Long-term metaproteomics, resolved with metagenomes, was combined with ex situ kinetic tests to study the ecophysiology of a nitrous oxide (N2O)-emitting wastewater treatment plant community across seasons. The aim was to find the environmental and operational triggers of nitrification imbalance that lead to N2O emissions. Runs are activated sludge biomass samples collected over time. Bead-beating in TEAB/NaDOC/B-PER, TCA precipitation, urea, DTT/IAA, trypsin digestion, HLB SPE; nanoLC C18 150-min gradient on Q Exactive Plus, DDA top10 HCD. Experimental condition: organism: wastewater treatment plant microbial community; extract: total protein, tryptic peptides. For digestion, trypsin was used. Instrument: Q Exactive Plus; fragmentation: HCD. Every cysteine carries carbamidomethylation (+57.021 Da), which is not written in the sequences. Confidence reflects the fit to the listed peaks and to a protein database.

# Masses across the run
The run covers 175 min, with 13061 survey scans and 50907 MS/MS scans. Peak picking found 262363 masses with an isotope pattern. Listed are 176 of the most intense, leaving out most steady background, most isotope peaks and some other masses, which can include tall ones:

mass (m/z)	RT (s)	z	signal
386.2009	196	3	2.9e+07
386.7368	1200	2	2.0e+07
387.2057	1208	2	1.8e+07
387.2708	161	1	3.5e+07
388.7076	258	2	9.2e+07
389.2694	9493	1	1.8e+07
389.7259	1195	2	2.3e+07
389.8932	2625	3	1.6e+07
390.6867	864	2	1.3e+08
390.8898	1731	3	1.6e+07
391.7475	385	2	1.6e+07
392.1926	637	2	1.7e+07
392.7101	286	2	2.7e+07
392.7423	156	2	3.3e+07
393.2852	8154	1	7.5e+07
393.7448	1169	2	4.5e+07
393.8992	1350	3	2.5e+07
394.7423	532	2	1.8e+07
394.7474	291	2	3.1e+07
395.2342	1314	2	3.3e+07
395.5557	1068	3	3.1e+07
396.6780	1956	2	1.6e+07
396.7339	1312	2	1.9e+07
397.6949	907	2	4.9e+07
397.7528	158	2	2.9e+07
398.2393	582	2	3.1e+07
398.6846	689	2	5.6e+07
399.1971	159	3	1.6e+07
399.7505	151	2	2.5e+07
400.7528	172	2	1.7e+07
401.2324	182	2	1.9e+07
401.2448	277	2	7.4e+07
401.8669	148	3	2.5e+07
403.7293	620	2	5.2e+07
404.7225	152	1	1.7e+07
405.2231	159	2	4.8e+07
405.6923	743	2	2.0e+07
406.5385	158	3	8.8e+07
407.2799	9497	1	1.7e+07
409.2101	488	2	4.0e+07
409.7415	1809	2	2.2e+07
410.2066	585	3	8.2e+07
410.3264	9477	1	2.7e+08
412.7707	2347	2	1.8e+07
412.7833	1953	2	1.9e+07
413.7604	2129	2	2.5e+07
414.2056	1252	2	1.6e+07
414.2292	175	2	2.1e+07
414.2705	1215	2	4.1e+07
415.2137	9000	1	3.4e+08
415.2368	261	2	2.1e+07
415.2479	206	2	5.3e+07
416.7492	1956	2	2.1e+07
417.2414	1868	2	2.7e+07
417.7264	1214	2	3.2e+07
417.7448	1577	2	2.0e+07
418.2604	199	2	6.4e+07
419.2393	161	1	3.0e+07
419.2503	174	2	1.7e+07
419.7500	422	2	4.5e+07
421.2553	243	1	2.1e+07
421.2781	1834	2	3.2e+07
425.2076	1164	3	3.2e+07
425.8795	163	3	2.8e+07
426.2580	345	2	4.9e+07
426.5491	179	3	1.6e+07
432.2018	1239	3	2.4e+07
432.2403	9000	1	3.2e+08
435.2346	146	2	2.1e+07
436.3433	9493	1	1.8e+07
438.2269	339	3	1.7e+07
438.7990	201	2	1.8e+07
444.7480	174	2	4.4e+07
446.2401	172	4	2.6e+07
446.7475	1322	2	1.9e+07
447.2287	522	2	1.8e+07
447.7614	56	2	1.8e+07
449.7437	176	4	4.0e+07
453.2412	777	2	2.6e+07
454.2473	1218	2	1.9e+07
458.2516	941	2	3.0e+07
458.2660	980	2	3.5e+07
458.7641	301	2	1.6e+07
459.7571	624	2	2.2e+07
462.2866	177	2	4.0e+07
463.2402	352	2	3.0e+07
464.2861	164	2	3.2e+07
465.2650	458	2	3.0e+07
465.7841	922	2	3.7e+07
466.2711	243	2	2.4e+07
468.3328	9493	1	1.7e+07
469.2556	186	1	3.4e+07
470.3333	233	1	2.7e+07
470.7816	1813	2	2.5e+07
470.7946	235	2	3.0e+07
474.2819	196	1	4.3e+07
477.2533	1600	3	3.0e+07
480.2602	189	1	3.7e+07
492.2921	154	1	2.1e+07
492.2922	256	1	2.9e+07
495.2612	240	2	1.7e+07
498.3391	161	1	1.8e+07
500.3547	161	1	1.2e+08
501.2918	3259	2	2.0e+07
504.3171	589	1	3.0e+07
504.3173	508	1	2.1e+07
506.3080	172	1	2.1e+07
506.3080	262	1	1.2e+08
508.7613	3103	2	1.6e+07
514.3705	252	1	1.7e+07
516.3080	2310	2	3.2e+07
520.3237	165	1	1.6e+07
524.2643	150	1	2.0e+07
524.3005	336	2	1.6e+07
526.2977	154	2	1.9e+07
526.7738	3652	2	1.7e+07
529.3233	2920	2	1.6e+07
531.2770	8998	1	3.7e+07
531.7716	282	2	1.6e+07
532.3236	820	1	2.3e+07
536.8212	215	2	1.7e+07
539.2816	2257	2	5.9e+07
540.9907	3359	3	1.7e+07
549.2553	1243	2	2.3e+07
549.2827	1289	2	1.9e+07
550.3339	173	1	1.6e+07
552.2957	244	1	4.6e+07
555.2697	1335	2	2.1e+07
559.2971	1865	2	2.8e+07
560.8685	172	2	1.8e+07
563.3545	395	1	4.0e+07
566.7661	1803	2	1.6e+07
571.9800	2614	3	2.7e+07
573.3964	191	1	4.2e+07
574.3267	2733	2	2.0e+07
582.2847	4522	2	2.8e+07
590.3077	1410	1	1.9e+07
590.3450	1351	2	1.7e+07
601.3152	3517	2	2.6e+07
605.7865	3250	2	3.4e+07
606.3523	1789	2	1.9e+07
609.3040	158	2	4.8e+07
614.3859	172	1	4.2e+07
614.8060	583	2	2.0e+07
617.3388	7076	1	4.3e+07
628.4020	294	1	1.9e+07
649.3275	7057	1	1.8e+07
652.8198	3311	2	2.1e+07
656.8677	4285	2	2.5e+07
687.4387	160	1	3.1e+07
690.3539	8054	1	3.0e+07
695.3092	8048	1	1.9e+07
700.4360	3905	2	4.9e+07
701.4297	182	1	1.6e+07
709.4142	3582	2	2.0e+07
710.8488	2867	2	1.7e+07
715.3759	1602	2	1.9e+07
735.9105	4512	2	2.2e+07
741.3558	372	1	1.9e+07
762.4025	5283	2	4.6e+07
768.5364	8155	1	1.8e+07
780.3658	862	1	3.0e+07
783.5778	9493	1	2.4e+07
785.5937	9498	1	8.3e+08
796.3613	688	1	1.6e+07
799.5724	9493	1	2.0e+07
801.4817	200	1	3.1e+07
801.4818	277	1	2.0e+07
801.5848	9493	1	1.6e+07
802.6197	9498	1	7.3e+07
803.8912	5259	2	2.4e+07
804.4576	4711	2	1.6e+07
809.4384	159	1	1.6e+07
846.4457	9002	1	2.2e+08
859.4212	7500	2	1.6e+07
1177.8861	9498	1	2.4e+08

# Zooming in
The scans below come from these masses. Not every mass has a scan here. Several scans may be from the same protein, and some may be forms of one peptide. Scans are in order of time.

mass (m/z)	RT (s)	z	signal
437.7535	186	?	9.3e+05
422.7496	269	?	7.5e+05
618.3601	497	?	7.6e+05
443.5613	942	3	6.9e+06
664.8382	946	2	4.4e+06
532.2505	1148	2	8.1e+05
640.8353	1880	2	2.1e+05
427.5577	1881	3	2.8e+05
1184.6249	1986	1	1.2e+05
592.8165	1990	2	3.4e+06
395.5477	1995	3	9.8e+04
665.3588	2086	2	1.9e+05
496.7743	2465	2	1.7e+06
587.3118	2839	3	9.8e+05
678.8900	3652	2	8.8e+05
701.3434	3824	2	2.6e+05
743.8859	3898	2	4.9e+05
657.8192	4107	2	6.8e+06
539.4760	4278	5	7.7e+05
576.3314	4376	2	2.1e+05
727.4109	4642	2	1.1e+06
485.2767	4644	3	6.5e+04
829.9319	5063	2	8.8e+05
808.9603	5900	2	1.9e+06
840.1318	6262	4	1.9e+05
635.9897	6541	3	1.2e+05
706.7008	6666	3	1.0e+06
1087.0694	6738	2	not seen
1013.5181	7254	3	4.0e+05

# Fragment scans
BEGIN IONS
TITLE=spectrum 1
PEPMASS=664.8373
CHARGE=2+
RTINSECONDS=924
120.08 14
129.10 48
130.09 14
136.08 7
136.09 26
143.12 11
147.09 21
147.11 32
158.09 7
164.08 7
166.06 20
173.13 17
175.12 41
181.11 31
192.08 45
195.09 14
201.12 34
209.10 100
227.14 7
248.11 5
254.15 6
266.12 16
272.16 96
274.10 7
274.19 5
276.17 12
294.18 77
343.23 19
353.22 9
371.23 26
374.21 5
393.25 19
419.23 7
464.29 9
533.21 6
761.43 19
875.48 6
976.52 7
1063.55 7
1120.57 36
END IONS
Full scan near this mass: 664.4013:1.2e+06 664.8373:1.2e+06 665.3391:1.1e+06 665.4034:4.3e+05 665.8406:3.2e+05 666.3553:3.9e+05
Candidate sequences:
1. AHGSTNPYNIVR: 0.99
From: Small ribosomal subunit protein uS5 (rpsE_2, A0A080LWW7, Candidatus Accumulibacter)
Marked peaks:
209.10 b2+
175.12 y1+
1120.57 y10+
181.11 a2+
761.43 y6+
266.12 b3+
1063.55 y9+
136.08 imm(Y)
158.09 y1-NH3+
976.52 y8+
875.48 y7+
248.11 b3-H2O+
274.19 y2+

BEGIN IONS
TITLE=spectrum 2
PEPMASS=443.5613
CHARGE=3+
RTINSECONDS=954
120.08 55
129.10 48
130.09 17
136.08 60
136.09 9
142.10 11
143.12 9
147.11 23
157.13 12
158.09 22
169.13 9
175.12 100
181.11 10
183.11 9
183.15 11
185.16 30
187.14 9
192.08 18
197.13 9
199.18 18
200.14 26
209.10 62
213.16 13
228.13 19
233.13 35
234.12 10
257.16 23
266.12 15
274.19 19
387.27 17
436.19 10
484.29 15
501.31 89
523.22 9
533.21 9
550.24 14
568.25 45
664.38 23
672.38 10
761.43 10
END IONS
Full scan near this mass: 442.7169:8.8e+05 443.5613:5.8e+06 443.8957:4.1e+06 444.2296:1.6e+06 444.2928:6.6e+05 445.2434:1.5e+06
Same neutral mass as scan 1, in a different charge state. The peaks in common include that scan's b2+, b3+, y1+, y2+ and y6+.
Candidate sequences:
1. AHGSTNPYNIVR: 0.99
From: Small ribosomal subunit protein uS5 (rpsE_2, A0A080LWW7, Candidatus Accumulibacter)
Marked peaks:
175.12 y1+
501.31 y4+
209.10 b2+
136.08 imm(Y)
568.25 b6+
185.16 int IV-CO
200.14 int NI-CO
664.38 y5+
257.16 y2-NH3+
158.09 y1-NH3+
274.19 y2+
228.13 int NI
387.27 y3+
484.29 y4-NH3+
266.12 b3+
550.24 b6-H2O+
213.16 int IV
436.19 b5-H2O+
181.11 a2+
761.43 y6+

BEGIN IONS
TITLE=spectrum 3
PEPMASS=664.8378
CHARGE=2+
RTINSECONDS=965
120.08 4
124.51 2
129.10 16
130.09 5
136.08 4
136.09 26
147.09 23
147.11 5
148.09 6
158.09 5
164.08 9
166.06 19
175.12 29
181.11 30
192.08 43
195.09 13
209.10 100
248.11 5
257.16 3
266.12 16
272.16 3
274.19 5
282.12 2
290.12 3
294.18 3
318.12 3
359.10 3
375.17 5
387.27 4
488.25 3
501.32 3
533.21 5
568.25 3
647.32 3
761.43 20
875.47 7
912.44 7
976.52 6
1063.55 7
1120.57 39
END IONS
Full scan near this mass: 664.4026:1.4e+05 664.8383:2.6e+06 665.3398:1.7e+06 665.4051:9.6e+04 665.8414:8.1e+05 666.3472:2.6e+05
Same precursor as scan 1. The peaks in common include scan 1's b3+, y1+, y2+, y6+, y7+, y8+, y9+ and y10+.
Candidate sequences:
1. AHGSTNPYNIVR: 0.99
From: Small ribosomal subunit protein uS5 (rpsE_2, A0A080LWW7, Candidatus Accumulibacter)
Marked peaks:
209.10 b2+
1120.57 y10+
181.11 a2+
175.12 y1+
761.43 y6+
266.12 b3+
195.09 int HG
875.47 y7+
1063.55 y9+
976.52 y8+
248.11 b3-H2O+
375.17 int NPY
274.19 y2+
158.09 y1-NH3+
136.08 imm(Y)
387.27 y3+
501.32 y4+
488.25 int PYNI
257.16 y2-NH3+
568.25 b6+
282.12 int HGS

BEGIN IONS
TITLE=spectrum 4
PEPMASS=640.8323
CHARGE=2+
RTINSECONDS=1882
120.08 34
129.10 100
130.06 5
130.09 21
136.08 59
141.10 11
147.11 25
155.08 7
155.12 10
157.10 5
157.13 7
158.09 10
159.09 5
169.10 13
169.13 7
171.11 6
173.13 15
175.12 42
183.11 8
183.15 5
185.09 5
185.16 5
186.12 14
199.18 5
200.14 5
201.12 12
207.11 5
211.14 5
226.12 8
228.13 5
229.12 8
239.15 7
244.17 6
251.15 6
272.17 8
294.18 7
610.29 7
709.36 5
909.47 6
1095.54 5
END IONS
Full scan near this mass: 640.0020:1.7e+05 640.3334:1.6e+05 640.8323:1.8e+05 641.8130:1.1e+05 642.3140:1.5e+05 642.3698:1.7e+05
Candidate sequences:
1. GKADSIVSSFNR: 0.90
From: Aconitate hydratase A (acnA, A0A0K2G845, Nitrospira moscoviensis)
Marked peaks:
175.12 y1+
120.08 imm(F)
186.12 b2+
169.10 b2-NH3+
158.09 y1-NH3+
610.29 y5+
239.15 b3-H2O+
909.47 y8+
709.36 y6+
1095.54 y10+

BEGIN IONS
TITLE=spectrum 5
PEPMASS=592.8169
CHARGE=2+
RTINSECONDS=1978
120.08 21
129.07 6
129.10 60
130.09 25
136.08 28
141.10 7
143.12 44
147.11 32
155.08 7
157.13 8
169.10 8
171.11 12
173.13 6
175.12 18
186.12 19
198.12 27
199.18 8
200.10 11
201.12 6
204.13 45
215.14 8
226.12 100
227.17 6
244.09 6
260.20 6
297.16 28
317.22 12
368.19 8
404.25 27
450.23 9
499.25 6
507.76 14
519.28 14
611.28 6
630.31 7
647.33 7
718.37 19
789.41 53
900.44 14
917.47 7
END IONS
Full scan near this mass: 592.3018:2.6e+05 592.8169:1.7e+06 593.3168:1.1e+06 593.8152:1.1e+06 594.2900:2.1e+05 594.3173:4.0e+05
Candidate sequences:
1. GLPQAAQDSLGK: 0.99
From: 3-hydroxyacyl-CoA dehydrogenase (ACCUM_0744, A0A5S4ETX7, Candidatus Accumulibacter)
Marked peaks:
226.12 int PQ
129.10 y1-H2O+
789.41 y8+
204.13 y2+
143.12 a2+
147.11 y1+
297.16 int PQA
198.12 int PQ-CO
404.25 y4+
130.09 y1-NH3+
186.12 y2-H2O+
718.37 y7+
507.76 y10++
900.44 y9-NH3+
519.28 y5+
317.22 y3+
171.11 b2+
200.10 int QA
450.23 b5-NH3+
368.19 int PQAA
917.47 y9+
630.31 y6-NH3+
647.33 y6+
201.12 int SL
173.13 int SL-CO
499.25 y10-NH3++
244.09 int QD
611.28 int PQAAQD

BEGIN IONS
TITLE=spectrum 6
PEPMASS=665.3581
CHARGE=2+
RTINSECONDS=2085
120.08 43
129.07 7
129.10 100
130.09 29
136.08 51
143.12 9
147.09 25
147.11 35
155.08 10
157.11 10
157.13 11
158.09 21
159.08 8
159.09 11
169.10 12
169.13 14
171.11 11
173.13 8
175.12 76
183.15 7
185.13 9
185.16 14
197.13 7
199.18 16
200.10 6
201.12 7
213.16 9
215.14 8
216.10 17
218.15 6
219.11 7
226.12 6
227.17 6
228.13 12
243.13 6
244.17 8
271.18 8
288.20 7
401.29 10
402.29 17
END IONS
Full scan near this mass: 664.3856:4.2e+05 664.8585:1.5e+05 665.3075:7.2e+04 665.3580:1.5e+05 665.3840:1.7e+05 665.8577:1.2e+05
Candidate sequences:
1. RMEIQAPGITGR isolated at M+1: 0.50
From: ATP synthase subunit alpha (atpA, R4YY45, Candidatus Neomicrothrix), if the peptide is right
Marked peaks:
175.12 y1+
158.09 y1-NH3+
157.11 y1-H2O+

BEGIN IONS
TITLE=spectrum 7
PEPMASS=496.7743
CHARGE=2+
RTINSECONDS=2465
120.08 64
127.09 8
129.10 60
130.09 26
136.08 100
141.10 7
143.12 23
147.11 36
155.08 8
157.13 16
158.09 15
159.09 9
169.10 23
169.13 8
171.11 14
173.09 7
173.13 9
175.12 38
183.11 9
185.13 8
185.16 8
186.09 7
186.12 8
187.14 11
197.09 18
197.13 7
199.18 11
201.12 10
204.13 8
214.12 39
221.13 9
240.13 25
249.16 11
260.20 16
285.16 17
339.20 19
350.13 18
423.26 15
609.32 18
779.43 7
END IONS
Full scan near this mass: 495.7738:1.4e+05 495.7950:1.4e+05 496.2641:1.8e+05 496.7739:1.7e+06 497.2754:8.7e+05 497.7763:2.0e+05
Candidate sequences:
1. VNAVADYLK: 0.95
From: Polyribonucleotide nucleotidyltransferase (pnp, A0A5S4EMD7, Candidatus Accumulibacter)
Marked peaks:
136.08 imm(Y)
129.10 y1-H2O+
214.12 b2+
147.11 y1+
130.09 y1-NH3+
350.13 int ADY
197.09 b2-NH3+
609.32 y5+
285.16 b3+
260.20 y2+
423.26 y3+
186.12 a2+
779.43 y7+

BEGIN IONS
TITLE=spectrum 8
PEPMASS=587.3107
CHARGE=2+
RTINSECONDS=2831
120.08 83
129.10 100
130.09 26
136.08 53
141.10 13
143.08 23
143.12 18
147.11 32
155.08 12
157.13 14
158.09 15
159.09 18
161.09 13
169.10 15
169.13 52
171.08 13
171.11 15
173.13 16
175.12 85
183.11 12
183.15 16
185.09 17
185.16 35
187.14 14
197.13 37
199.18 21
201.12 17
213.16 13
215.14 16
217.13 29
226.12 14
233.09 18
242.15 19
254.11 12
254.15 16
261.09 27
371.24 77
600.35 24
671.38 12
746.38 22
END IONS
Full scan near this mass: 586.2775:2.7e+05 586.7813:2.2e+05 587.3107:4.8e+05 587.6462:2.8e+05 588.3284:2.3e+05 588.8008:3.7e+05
Candidate sequences:
1. MEIQAPGITGR isolated at M+1: 0.60
From: ATP synthase subunit alpha (atpA, R4YY45, Candidatus Neomicrothrix), if the peptide is right
Marked peaks:
175.12 y1+
261.09 b2+
600.35 y6+
233.09 a2+
158.09 y1-NH3+
671.38 y7+

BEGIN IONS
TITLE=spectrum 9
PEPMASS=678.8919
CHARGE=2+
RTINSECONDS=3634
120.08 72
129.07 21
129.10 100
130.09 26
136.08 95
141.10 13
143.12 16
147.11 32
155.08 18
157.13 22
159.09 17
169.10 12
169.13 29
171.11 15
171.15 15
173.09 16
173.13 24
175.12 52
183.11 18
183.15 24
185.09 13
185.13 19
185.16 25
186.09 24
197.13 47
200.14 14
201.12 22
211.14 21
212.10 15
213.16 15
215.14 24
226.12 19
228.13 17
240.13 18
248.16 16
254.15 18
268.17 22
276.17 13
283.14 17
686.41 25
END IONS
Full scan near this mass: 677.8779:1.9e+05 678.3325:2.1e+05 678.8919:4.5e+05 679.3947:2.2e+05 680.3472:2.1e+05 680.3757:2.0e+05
Candidate sequences:
1. GAGSLTALPVIETK: 0.45
From: ATP synthase subunit alpha (atpA, R4YY45, Candidatus Neomicrothrix), if the peptide is right
Marked peaks:
129.10 y1-H2O+
147.11 y1+
130.09 y1-NH3+
686.41 y6+
186.09 b3+
129.07 b2+
248.16 y2+

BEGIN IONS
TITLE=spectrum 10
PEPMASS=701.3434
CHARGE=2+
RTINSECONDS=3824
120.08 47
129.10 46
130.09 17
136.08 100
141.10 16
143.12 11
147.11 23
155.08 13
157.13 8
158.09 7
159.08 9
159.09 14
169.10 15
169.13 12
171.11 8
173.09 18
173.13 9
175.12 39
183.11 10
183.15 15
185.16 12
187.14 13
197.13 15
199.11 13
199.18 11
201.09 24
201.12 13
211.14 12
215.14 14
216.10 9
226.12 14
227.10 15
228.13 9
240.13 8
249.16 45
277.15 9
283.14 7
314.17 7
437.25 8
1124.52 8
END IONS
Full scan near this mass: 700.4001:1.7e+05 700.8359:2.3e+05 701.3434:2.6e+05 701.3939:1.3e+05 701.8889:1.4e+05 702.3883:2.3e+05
Candidate sequences: none found

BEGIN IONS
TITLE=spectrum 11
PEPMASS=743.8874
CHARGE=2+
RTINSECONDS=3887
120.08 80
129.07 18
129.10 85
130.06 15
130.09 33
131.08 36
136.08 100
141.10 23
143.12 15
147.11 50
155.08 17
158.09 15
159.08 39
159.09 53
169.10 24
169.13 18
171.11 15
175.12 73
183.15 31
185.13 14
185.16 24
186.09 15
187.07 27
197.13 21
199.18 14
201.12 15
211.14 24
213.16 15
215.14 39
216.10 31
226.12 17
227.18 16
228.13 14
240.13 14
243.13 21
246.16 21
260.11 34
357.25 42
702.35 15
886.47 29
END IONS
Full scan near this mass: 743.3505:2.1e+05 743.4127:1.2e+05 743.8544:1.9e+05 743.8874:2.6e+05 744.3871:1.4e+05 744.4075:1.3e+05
Candidate sequences:
1. EIMQVALAQAGEAR: 0.90
From: Polyribonucleotide nucleotidyltransferase (pnp, A0A5S4EMD7, Candidatus Accumulibacter)
Marked peaks:
175.12 y1+
215.14 a2+
886.47 y9+
246.16 y2+
243.13 b2+
158.09 y1-NH3+
702.35 y7+

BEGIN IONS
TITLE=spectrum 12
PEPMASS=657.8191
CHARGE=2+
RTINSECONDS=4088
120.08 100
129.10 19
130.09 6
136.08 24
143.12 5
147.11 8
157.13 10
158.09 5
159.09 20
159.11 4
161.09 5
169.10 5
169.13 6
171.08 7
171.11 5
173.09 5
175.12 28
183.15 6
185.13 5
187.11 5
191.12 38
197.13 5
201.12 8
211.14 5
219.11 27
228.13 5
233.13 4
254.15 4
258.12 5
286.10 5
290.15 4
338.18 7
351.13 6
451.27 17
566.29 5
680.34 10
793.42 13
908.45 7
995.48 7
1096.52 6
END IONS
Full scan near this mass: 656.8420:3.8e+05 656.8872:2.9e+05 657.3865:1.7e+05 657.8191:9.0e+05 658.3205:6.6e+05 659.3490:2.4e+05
Candidate sequences:
1. FATSDLNDLYR: 0.99
From: DNA-directed RNA polymerase subunit beta' (rpoC, A0A0F7KAY0, Nitrosomonas communis)
Marked peaks:
120.08 imm(F)
191.12 a2+
175.12 y1+
219.11 b2+
136.08 imm(Y)
451.27 y3+
793.42 y6+
680.34 y5+
908.45 y7+
338.18 y2+
995.48 y8+
1096.52 y9+
566.29 y4+
158.09 y1-NH3+
228.13 int LN
173.09 int AT

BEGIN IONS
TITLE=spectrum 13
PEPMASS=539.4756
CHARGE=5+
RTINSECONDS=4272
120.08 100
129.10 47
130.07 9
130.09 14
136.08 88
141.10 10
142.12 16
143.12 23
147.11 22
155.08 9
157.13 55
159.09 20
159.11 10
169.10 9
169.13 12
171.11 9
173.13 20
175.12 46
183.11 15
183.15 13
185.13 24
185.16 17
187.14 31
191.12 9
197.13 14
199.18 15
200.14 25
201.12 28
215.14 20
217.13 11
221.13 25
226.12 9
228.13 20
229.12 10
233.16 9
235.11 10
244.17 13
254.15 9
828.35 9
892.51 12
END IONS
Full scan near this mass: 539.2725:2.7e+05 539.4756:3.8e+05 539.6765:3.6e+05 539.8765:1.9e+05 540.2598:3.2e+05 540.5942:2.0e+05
Candidate sequences: unassigned

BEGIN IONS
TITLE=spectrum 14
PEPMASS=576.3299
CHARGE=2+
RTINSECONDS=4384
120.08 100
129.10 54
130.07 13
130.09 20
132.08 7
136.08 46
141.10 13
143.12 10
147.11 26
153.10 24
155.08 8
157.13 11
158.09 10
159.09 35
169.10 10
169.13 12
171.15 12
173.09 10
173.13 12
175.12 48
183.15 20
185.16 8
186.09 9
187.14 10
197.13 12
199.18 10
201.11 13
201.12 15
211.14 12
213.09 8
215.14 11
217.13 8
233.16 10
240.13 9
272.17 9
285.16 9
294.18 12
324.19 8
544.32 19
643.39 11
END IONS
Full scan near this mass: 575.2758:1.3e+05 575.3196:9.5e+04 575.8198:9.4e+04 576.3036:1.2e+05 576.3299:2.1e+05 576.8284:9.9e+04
Candidate sequences:
1. (pyro)-QLVGQVAANIR: 0.90
From: Large ribosomal subunit protein uL6 (rplF, R4Z5V7, Candidatus Neomicrothrix)
Marked peaks:
175.12 y1+
544.32 y5+
197.13 a2+
643.39 y6+
158.09 y1-NH3+
324.19 b3+

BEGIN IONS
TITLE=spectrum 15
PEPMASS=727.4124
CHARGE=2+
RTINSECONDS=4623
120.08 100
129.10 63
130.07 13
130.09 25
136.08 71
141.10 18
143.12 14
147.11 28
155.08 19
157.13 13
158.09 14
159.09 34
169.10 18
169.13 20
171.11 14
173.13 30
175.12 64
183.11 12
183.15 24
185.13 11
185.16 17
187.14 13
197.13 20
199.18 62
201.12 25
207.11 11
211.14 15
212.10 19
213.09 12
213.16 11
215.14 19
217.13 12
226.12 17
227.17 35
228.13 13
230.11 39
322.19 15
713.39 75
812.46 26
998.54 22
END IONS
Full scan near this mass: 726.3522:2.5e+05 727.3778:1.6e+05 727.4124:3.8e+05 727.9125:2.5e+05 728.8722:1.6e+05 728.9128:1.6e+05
Candidate sequences:
1. LLTQWVPQEAIR: 0.90
From: a variant or close relative of (3R)-hydroxyacyl-ACP dehydratase subunit HadB (AW09_004306, A0A080LR67, Candidatus Accumulibacter)
Marked peaks:
713.39 y6+
175.12 y1+
199.18 a2+
227.17 b2+
159.09 imm(W)
812.46 y7+
998.54 y8+
158.09 y1-NH3+

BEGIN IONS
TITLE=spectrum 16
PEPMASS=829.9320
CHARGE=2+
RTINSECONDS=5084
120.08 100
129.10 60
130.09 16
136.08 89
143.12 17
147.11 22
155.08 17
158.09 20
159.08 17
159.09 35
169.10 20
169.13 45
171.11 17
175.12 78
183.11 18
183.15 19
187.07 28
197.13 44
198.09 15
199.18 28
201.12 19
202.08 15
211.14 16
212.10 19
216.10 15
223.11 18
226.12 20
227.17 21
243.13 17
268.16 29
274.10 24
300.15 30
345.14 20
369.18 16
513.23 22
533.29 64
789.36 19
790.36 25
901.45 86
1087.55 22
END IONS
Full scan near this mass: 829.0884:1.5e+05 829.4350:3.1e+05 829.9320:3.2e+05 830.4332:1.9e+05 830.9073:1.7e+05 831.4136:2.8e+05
Candidate sequences:
1. ASGEILSVPVGDGMLGR isolated at M+1: 0.85
From: ATP synthase subunit alpha (atpA, R4YY45, Candidatus Neomicrothrix)
Marked peaks:
901.45 y9+
175.12 y1+
533.29 y5+
300.15 int GEI
1087.55 y11+
345.14 b4+
158.09 y1-NH3+
159.08 b2+
369.18 int PVGD
198.09 b3-H2O+
216.10 b3+

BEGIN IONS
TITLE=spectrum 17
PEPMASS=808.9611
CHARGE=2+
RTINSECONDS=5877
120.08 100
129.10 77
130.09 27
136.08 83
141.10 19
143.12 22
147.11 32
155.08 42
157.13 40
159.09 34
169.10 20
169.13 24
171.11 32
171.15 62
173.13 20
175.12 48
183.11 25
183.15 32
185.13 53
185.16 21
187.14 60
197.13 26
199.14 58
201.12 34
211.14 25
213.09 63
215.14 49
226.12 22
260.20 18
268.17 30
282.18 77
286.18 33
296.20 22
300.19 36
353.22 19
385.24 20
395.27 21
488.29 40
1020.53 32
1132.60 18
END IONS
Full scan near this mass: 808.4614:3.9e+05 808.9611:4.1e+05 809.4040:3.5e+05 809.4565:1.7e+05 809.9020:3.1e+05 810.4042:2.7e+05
Candidate sequences:
1. VVTIAPGIFETPMLK isolated at M+1: 0.90
From: 3-hydroxyacyl-CoA dehydrogenase (ACCUM_0744, A0A5S4ETX7, Candidatus Accumulibacter)
Marked peaks:
120.08 imm(F)
282.18 b3-H2O+
129.10 y1-H2O+
171.15 a2+
199.14 b2+
488.29 y4+
300.19 b3+
286.18 int TIA
147.11 y1+
268.17 int PGI
130.09 y1-NH3+
226.12 int APG
395.27 b4-H2O+
385.24 int VTIA
1132.60 y10+
260.20 y2+

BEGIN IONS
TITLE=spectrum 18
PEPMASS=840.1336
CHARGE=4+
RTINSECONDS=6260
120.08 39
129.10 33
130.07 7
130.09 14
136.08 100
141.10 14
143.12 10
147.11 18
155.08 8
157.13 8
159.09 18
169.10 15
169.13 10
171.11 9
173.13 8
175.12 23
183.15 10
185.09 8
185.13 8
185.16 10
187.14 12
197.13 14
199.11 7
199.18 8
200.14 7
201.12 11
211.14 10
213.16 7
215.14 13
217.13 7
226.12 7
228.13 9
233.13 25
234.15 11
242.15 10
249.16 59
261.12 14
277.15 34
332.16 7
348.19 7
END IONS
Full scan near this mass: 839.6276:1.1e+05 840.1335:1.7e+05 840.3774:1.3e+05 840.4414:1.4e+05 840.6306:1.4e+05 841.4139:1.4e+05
Candidate sequences: none found

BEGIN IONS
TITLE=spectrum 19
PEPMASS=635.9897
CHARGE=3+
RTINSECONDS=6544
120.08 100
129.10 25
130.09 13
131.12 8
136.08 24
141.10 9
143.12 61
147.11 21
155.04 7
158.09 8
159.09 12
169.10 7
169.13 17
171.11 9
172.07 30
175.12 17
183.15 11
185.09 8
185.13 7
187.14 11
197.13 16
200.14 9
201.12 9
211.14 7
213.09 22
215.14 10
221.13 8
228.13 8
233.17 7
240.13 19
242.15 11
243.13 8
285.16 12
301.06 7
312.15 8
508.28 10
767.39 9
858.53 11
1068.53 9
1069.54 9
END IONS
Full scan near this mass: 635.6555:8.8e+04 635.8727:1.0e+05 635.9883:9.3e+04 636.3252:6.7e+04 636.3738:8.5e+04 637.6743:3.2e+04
Candidate sequences:
1. GIPDVFAHGMLGMAYLGR isolated at M+1: 0.70
From: (3R)-hydroxyacyl-ACP dehydratase subunit HadB (AW09_004306, A0A080LR67, Candidatus Accumulibacter), if the peptide is right
Marked peaks:
120.08 imm(F)
143.12 a2+
136.08 imm(Y)
213.09 int PD
175.12 y1+
183.15 int IP-CO
508.28 y4+
1069.54 y10+ iso1
767.39 y7+
171.11 b2+
1068.53 y10+
185.09 int PD-CO
312.15 int PDV
158.09 y1-NH3+
211.14 int IP

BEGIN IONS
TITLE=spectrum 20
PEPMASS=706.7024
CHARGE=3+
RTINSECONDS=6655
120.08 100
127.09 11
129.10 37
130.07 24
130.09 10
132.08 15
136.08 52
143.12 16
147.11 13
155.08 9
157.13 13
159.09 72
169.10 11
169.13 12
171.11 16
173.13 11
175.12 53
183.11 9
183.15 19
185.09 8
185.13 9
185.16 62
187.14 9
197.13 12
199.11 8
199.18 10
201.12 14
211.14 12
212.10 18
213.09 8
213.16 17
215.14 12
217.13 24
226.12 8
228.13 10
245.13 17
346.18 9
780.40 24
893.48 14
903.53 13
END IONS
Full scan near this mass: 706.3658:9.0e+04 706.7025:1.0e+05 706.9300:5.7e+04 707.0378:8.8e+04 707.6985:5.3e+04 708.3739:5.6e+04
Candidate sequences:
1. IVWGPNWEEILGGEFSKR isolated at M+1: 0.60
From: nitrate reductase (quinone) (ACCUM_4067, A0A5S4EML3, Candidatus Accumulibacter), if the peptide is right
Marked peaks:
120.08 imm(F)
159.09 imm(W)
185.16 a2+
175.12 y1+
780.40 y7+
212.10 int PN
213.16 b2+
171.11 int LG
143.12 int LG-CO
893.48 y8+
127.09 int GP-CO
228.13 int LGG
155.08 int GP

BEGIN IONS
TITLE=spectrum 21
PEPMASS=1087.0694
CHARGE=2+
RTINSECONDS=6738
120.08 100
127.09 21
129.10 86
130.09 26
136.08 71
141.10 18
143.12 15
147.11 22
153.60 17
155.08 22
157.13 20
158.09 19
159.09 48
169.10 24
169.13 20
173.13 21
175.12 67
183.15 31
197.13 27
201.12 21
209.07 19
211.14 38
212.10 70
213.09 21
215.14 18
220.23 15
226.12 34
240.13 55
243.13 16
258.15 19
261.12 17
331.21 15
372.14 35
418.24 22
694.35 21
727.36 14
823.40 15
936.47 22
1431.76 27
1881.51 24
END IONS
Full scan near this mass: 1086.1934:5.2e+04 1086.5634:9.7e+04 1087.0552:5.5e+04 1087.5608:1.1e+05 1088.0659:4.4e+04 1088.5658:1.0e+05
Candidate sequences:
1. ISGLPNCPVNALLEFESGVR isolated at M+1: 0.60
2. ISGLPNCPVN(deam)ALLEFESGVR: 0.30
The 1 Da shift has two readings: isotope or deamidation.
From: ATP synthase subunit alpha (atpA, R4YY45, Candidatus Neomicrothrix)
Marked peaks for the leading candidate:
120.08 imm(F)
175.12 y1+
240.13 b3-H2O+
372.14 int PNC
936.47 y8+
418.24 y4+
694.35 y6+
201.12 b2+
173.13 a2+
258.15 b3+
158.09 y1-NH3+
823.40 y7+
331.21 y3+

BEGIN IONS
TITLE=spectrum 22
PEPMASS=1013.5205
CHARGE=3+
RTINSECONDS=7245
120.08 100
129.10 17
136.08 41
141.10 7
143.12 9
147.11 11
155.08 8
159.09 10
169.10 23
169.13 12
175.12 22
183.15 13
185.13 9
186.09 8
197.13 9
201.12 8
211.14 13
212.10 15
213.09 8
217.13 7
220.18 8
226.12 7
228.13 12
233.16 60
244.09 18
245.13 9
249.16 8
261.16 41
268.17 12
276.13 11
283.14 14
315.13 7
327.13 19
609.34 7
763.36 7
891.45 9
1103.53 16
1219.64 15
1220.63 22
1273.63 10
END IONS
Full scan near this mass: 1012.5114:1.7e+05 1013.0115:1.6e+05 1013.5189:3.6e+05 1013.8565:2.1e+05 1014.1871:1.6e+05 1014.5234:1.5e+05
Candidate sequences:
1. IFLDPNDPAVIAQAAIDGIPDKWMEAAR isolated at M+1: 0.55
From: a variant or close relative of nitrate reductase (quinone) (ACCUM_4067, A0A5S4EML3, Candidatus Accumulibacter), if the peptide is right
Marked peaks:
120.08 imm(F)
233.16 a2+
261.16 b2+
169.10 int PA
175.12 y1+
327.13 int DPN
1103.53 y9+
212.10 int PN
211.14 int IP
183.15 int IP-CO
268.17 int PAV
159.09 imm(W)
1273.63 y11+
185.13 int IA
891.45 y7+
213.09 int DP
141.10 int PA-CO
763.36 y6+

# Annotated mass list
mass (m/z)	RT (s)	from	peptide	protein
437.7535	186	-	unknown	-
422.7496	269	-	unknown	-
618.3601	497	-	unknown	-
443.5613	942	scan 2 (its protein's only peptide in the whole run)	AHGSTNPYNIVR	Small ribosomal subunit protein uS5 (A0A080LWW7) (rests on one peptide)
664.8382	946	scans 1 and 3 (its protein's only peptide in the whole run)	AHGSTNPYNIVR	Small ribosomal subunit protein uS5 (A0A080LWW7) (rests on one peptide)
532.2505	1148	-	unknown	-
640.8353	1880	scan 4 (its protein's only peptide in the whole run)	GKADSIVSSFNR	acnA (rests on one peptide)
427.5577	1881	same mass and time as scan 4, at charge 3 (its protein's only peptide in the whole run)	GKADSIVSSFNR	acnA (rests on one peptide)
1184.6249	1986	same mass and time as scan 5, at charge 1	GLPQAAQDSLGK	3-hydroxyacyl-CoA dehydrogenase (A0A5S4ETX7)
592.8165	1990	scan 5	GLPQAAQDSLGK	3-hydroxyacyl-CoA dehydrogenase (A0A5S4ETX7)
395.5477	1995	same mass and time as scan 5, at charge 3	GLPQAAQDSLGK	3-hydroxyacyl-CoA dehydrogenase (A0A5S4ETX7)
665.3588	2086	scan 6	RMEIQAPGITGR isolated at M+1 (only a guess)	atpA, if the peptide is right
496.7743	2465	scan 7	VNAVADYLK	pnp
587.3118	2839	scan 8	MEIQAPGITGR isolated at M+1 (uncertain)	atpA, if the peptide is right
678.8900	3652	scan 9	GAGSLTALPVIETK (only a guess)	atpA, if the peptide is right
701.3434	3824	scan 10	unknown	-
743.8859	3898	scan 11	EIMQVALAQAGEAR	pnp
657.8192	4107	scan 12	FATSDLNDLYR	rpoC
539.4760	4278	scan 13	unknown	-
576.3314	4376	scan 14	(pyro)-QLVGQVAANIR	rplF
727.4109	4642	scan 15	LLTQWVPQEAIR	a variant or close relative of (3R)-hydroxyacyl-ACP dehydratase subunit HadB (A0A080LR67)
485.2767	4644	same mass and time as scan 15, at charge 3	LLTQWVPQEAIR	a variant or close relative of (3R)-hydroxyacyl-ACP dehydratase subunit HadB (A0A080LR67)
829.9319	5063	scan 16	ASGEILSVPVGDGMLGR isolated at M+1	atpA
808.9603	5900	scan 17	VVTIAPGIFETPMLK isolated at M+1	3-hydroxyacyl-CoA dehydrogenase (A0A5S4ETX7)
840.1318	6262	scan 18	unknown	-
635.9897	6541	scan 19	GIPDVFAHGMLGMAYLGR isolated at M+1 (uncertain)	(3R)-hydroxyacyl-ACP dehydratase subunit HadB (A0A080LR67), if the peptide is right
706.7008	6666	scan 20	IVWGPNWEEILGGEFSKR isolated at M+1 (uncertain)	nitrate reductase (quinone) (A0A5S4EML3), if the peptide is right
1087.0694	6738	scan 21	ISGLPNCPVNALLEFESGVR isolated at M+1 (uncertain)	atpA
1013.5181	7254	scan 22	IFLDPNDPAVIAQAAIDGIPDKWMEAAR isolated at M+1 (uncertain)	a variant or close relative of nitrate reductase (quinone) (A0A5S4EML3), if the peptide is right

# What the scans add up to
- Scans 5 and 17: 2 peptides of 3-hydroxyacyl-CoA dehydrogenase (ACCUM_0744, A0A5S4ETX7, Candidatus Accumulibacter). These scans cover residues 186-212 of its 255 residues.
- Scans 7 and 11: 2 peptides of Polyribonucleotide nucleotidyltransferase (pnp, A0A5S4EMD7, Candidatus Accumulibacter). These scans cover residues 517-530 and 659-667 of its 704 residues.
- Scans 16 and 21: 2 peptides of ATP synthase subunit alpha (atpA, R4YY45, Candidatus Neomicrothrix). These scans cover residues 43-62 and 92-108 of its 548 residues. Scans 6, 8 and 9 may belong here too.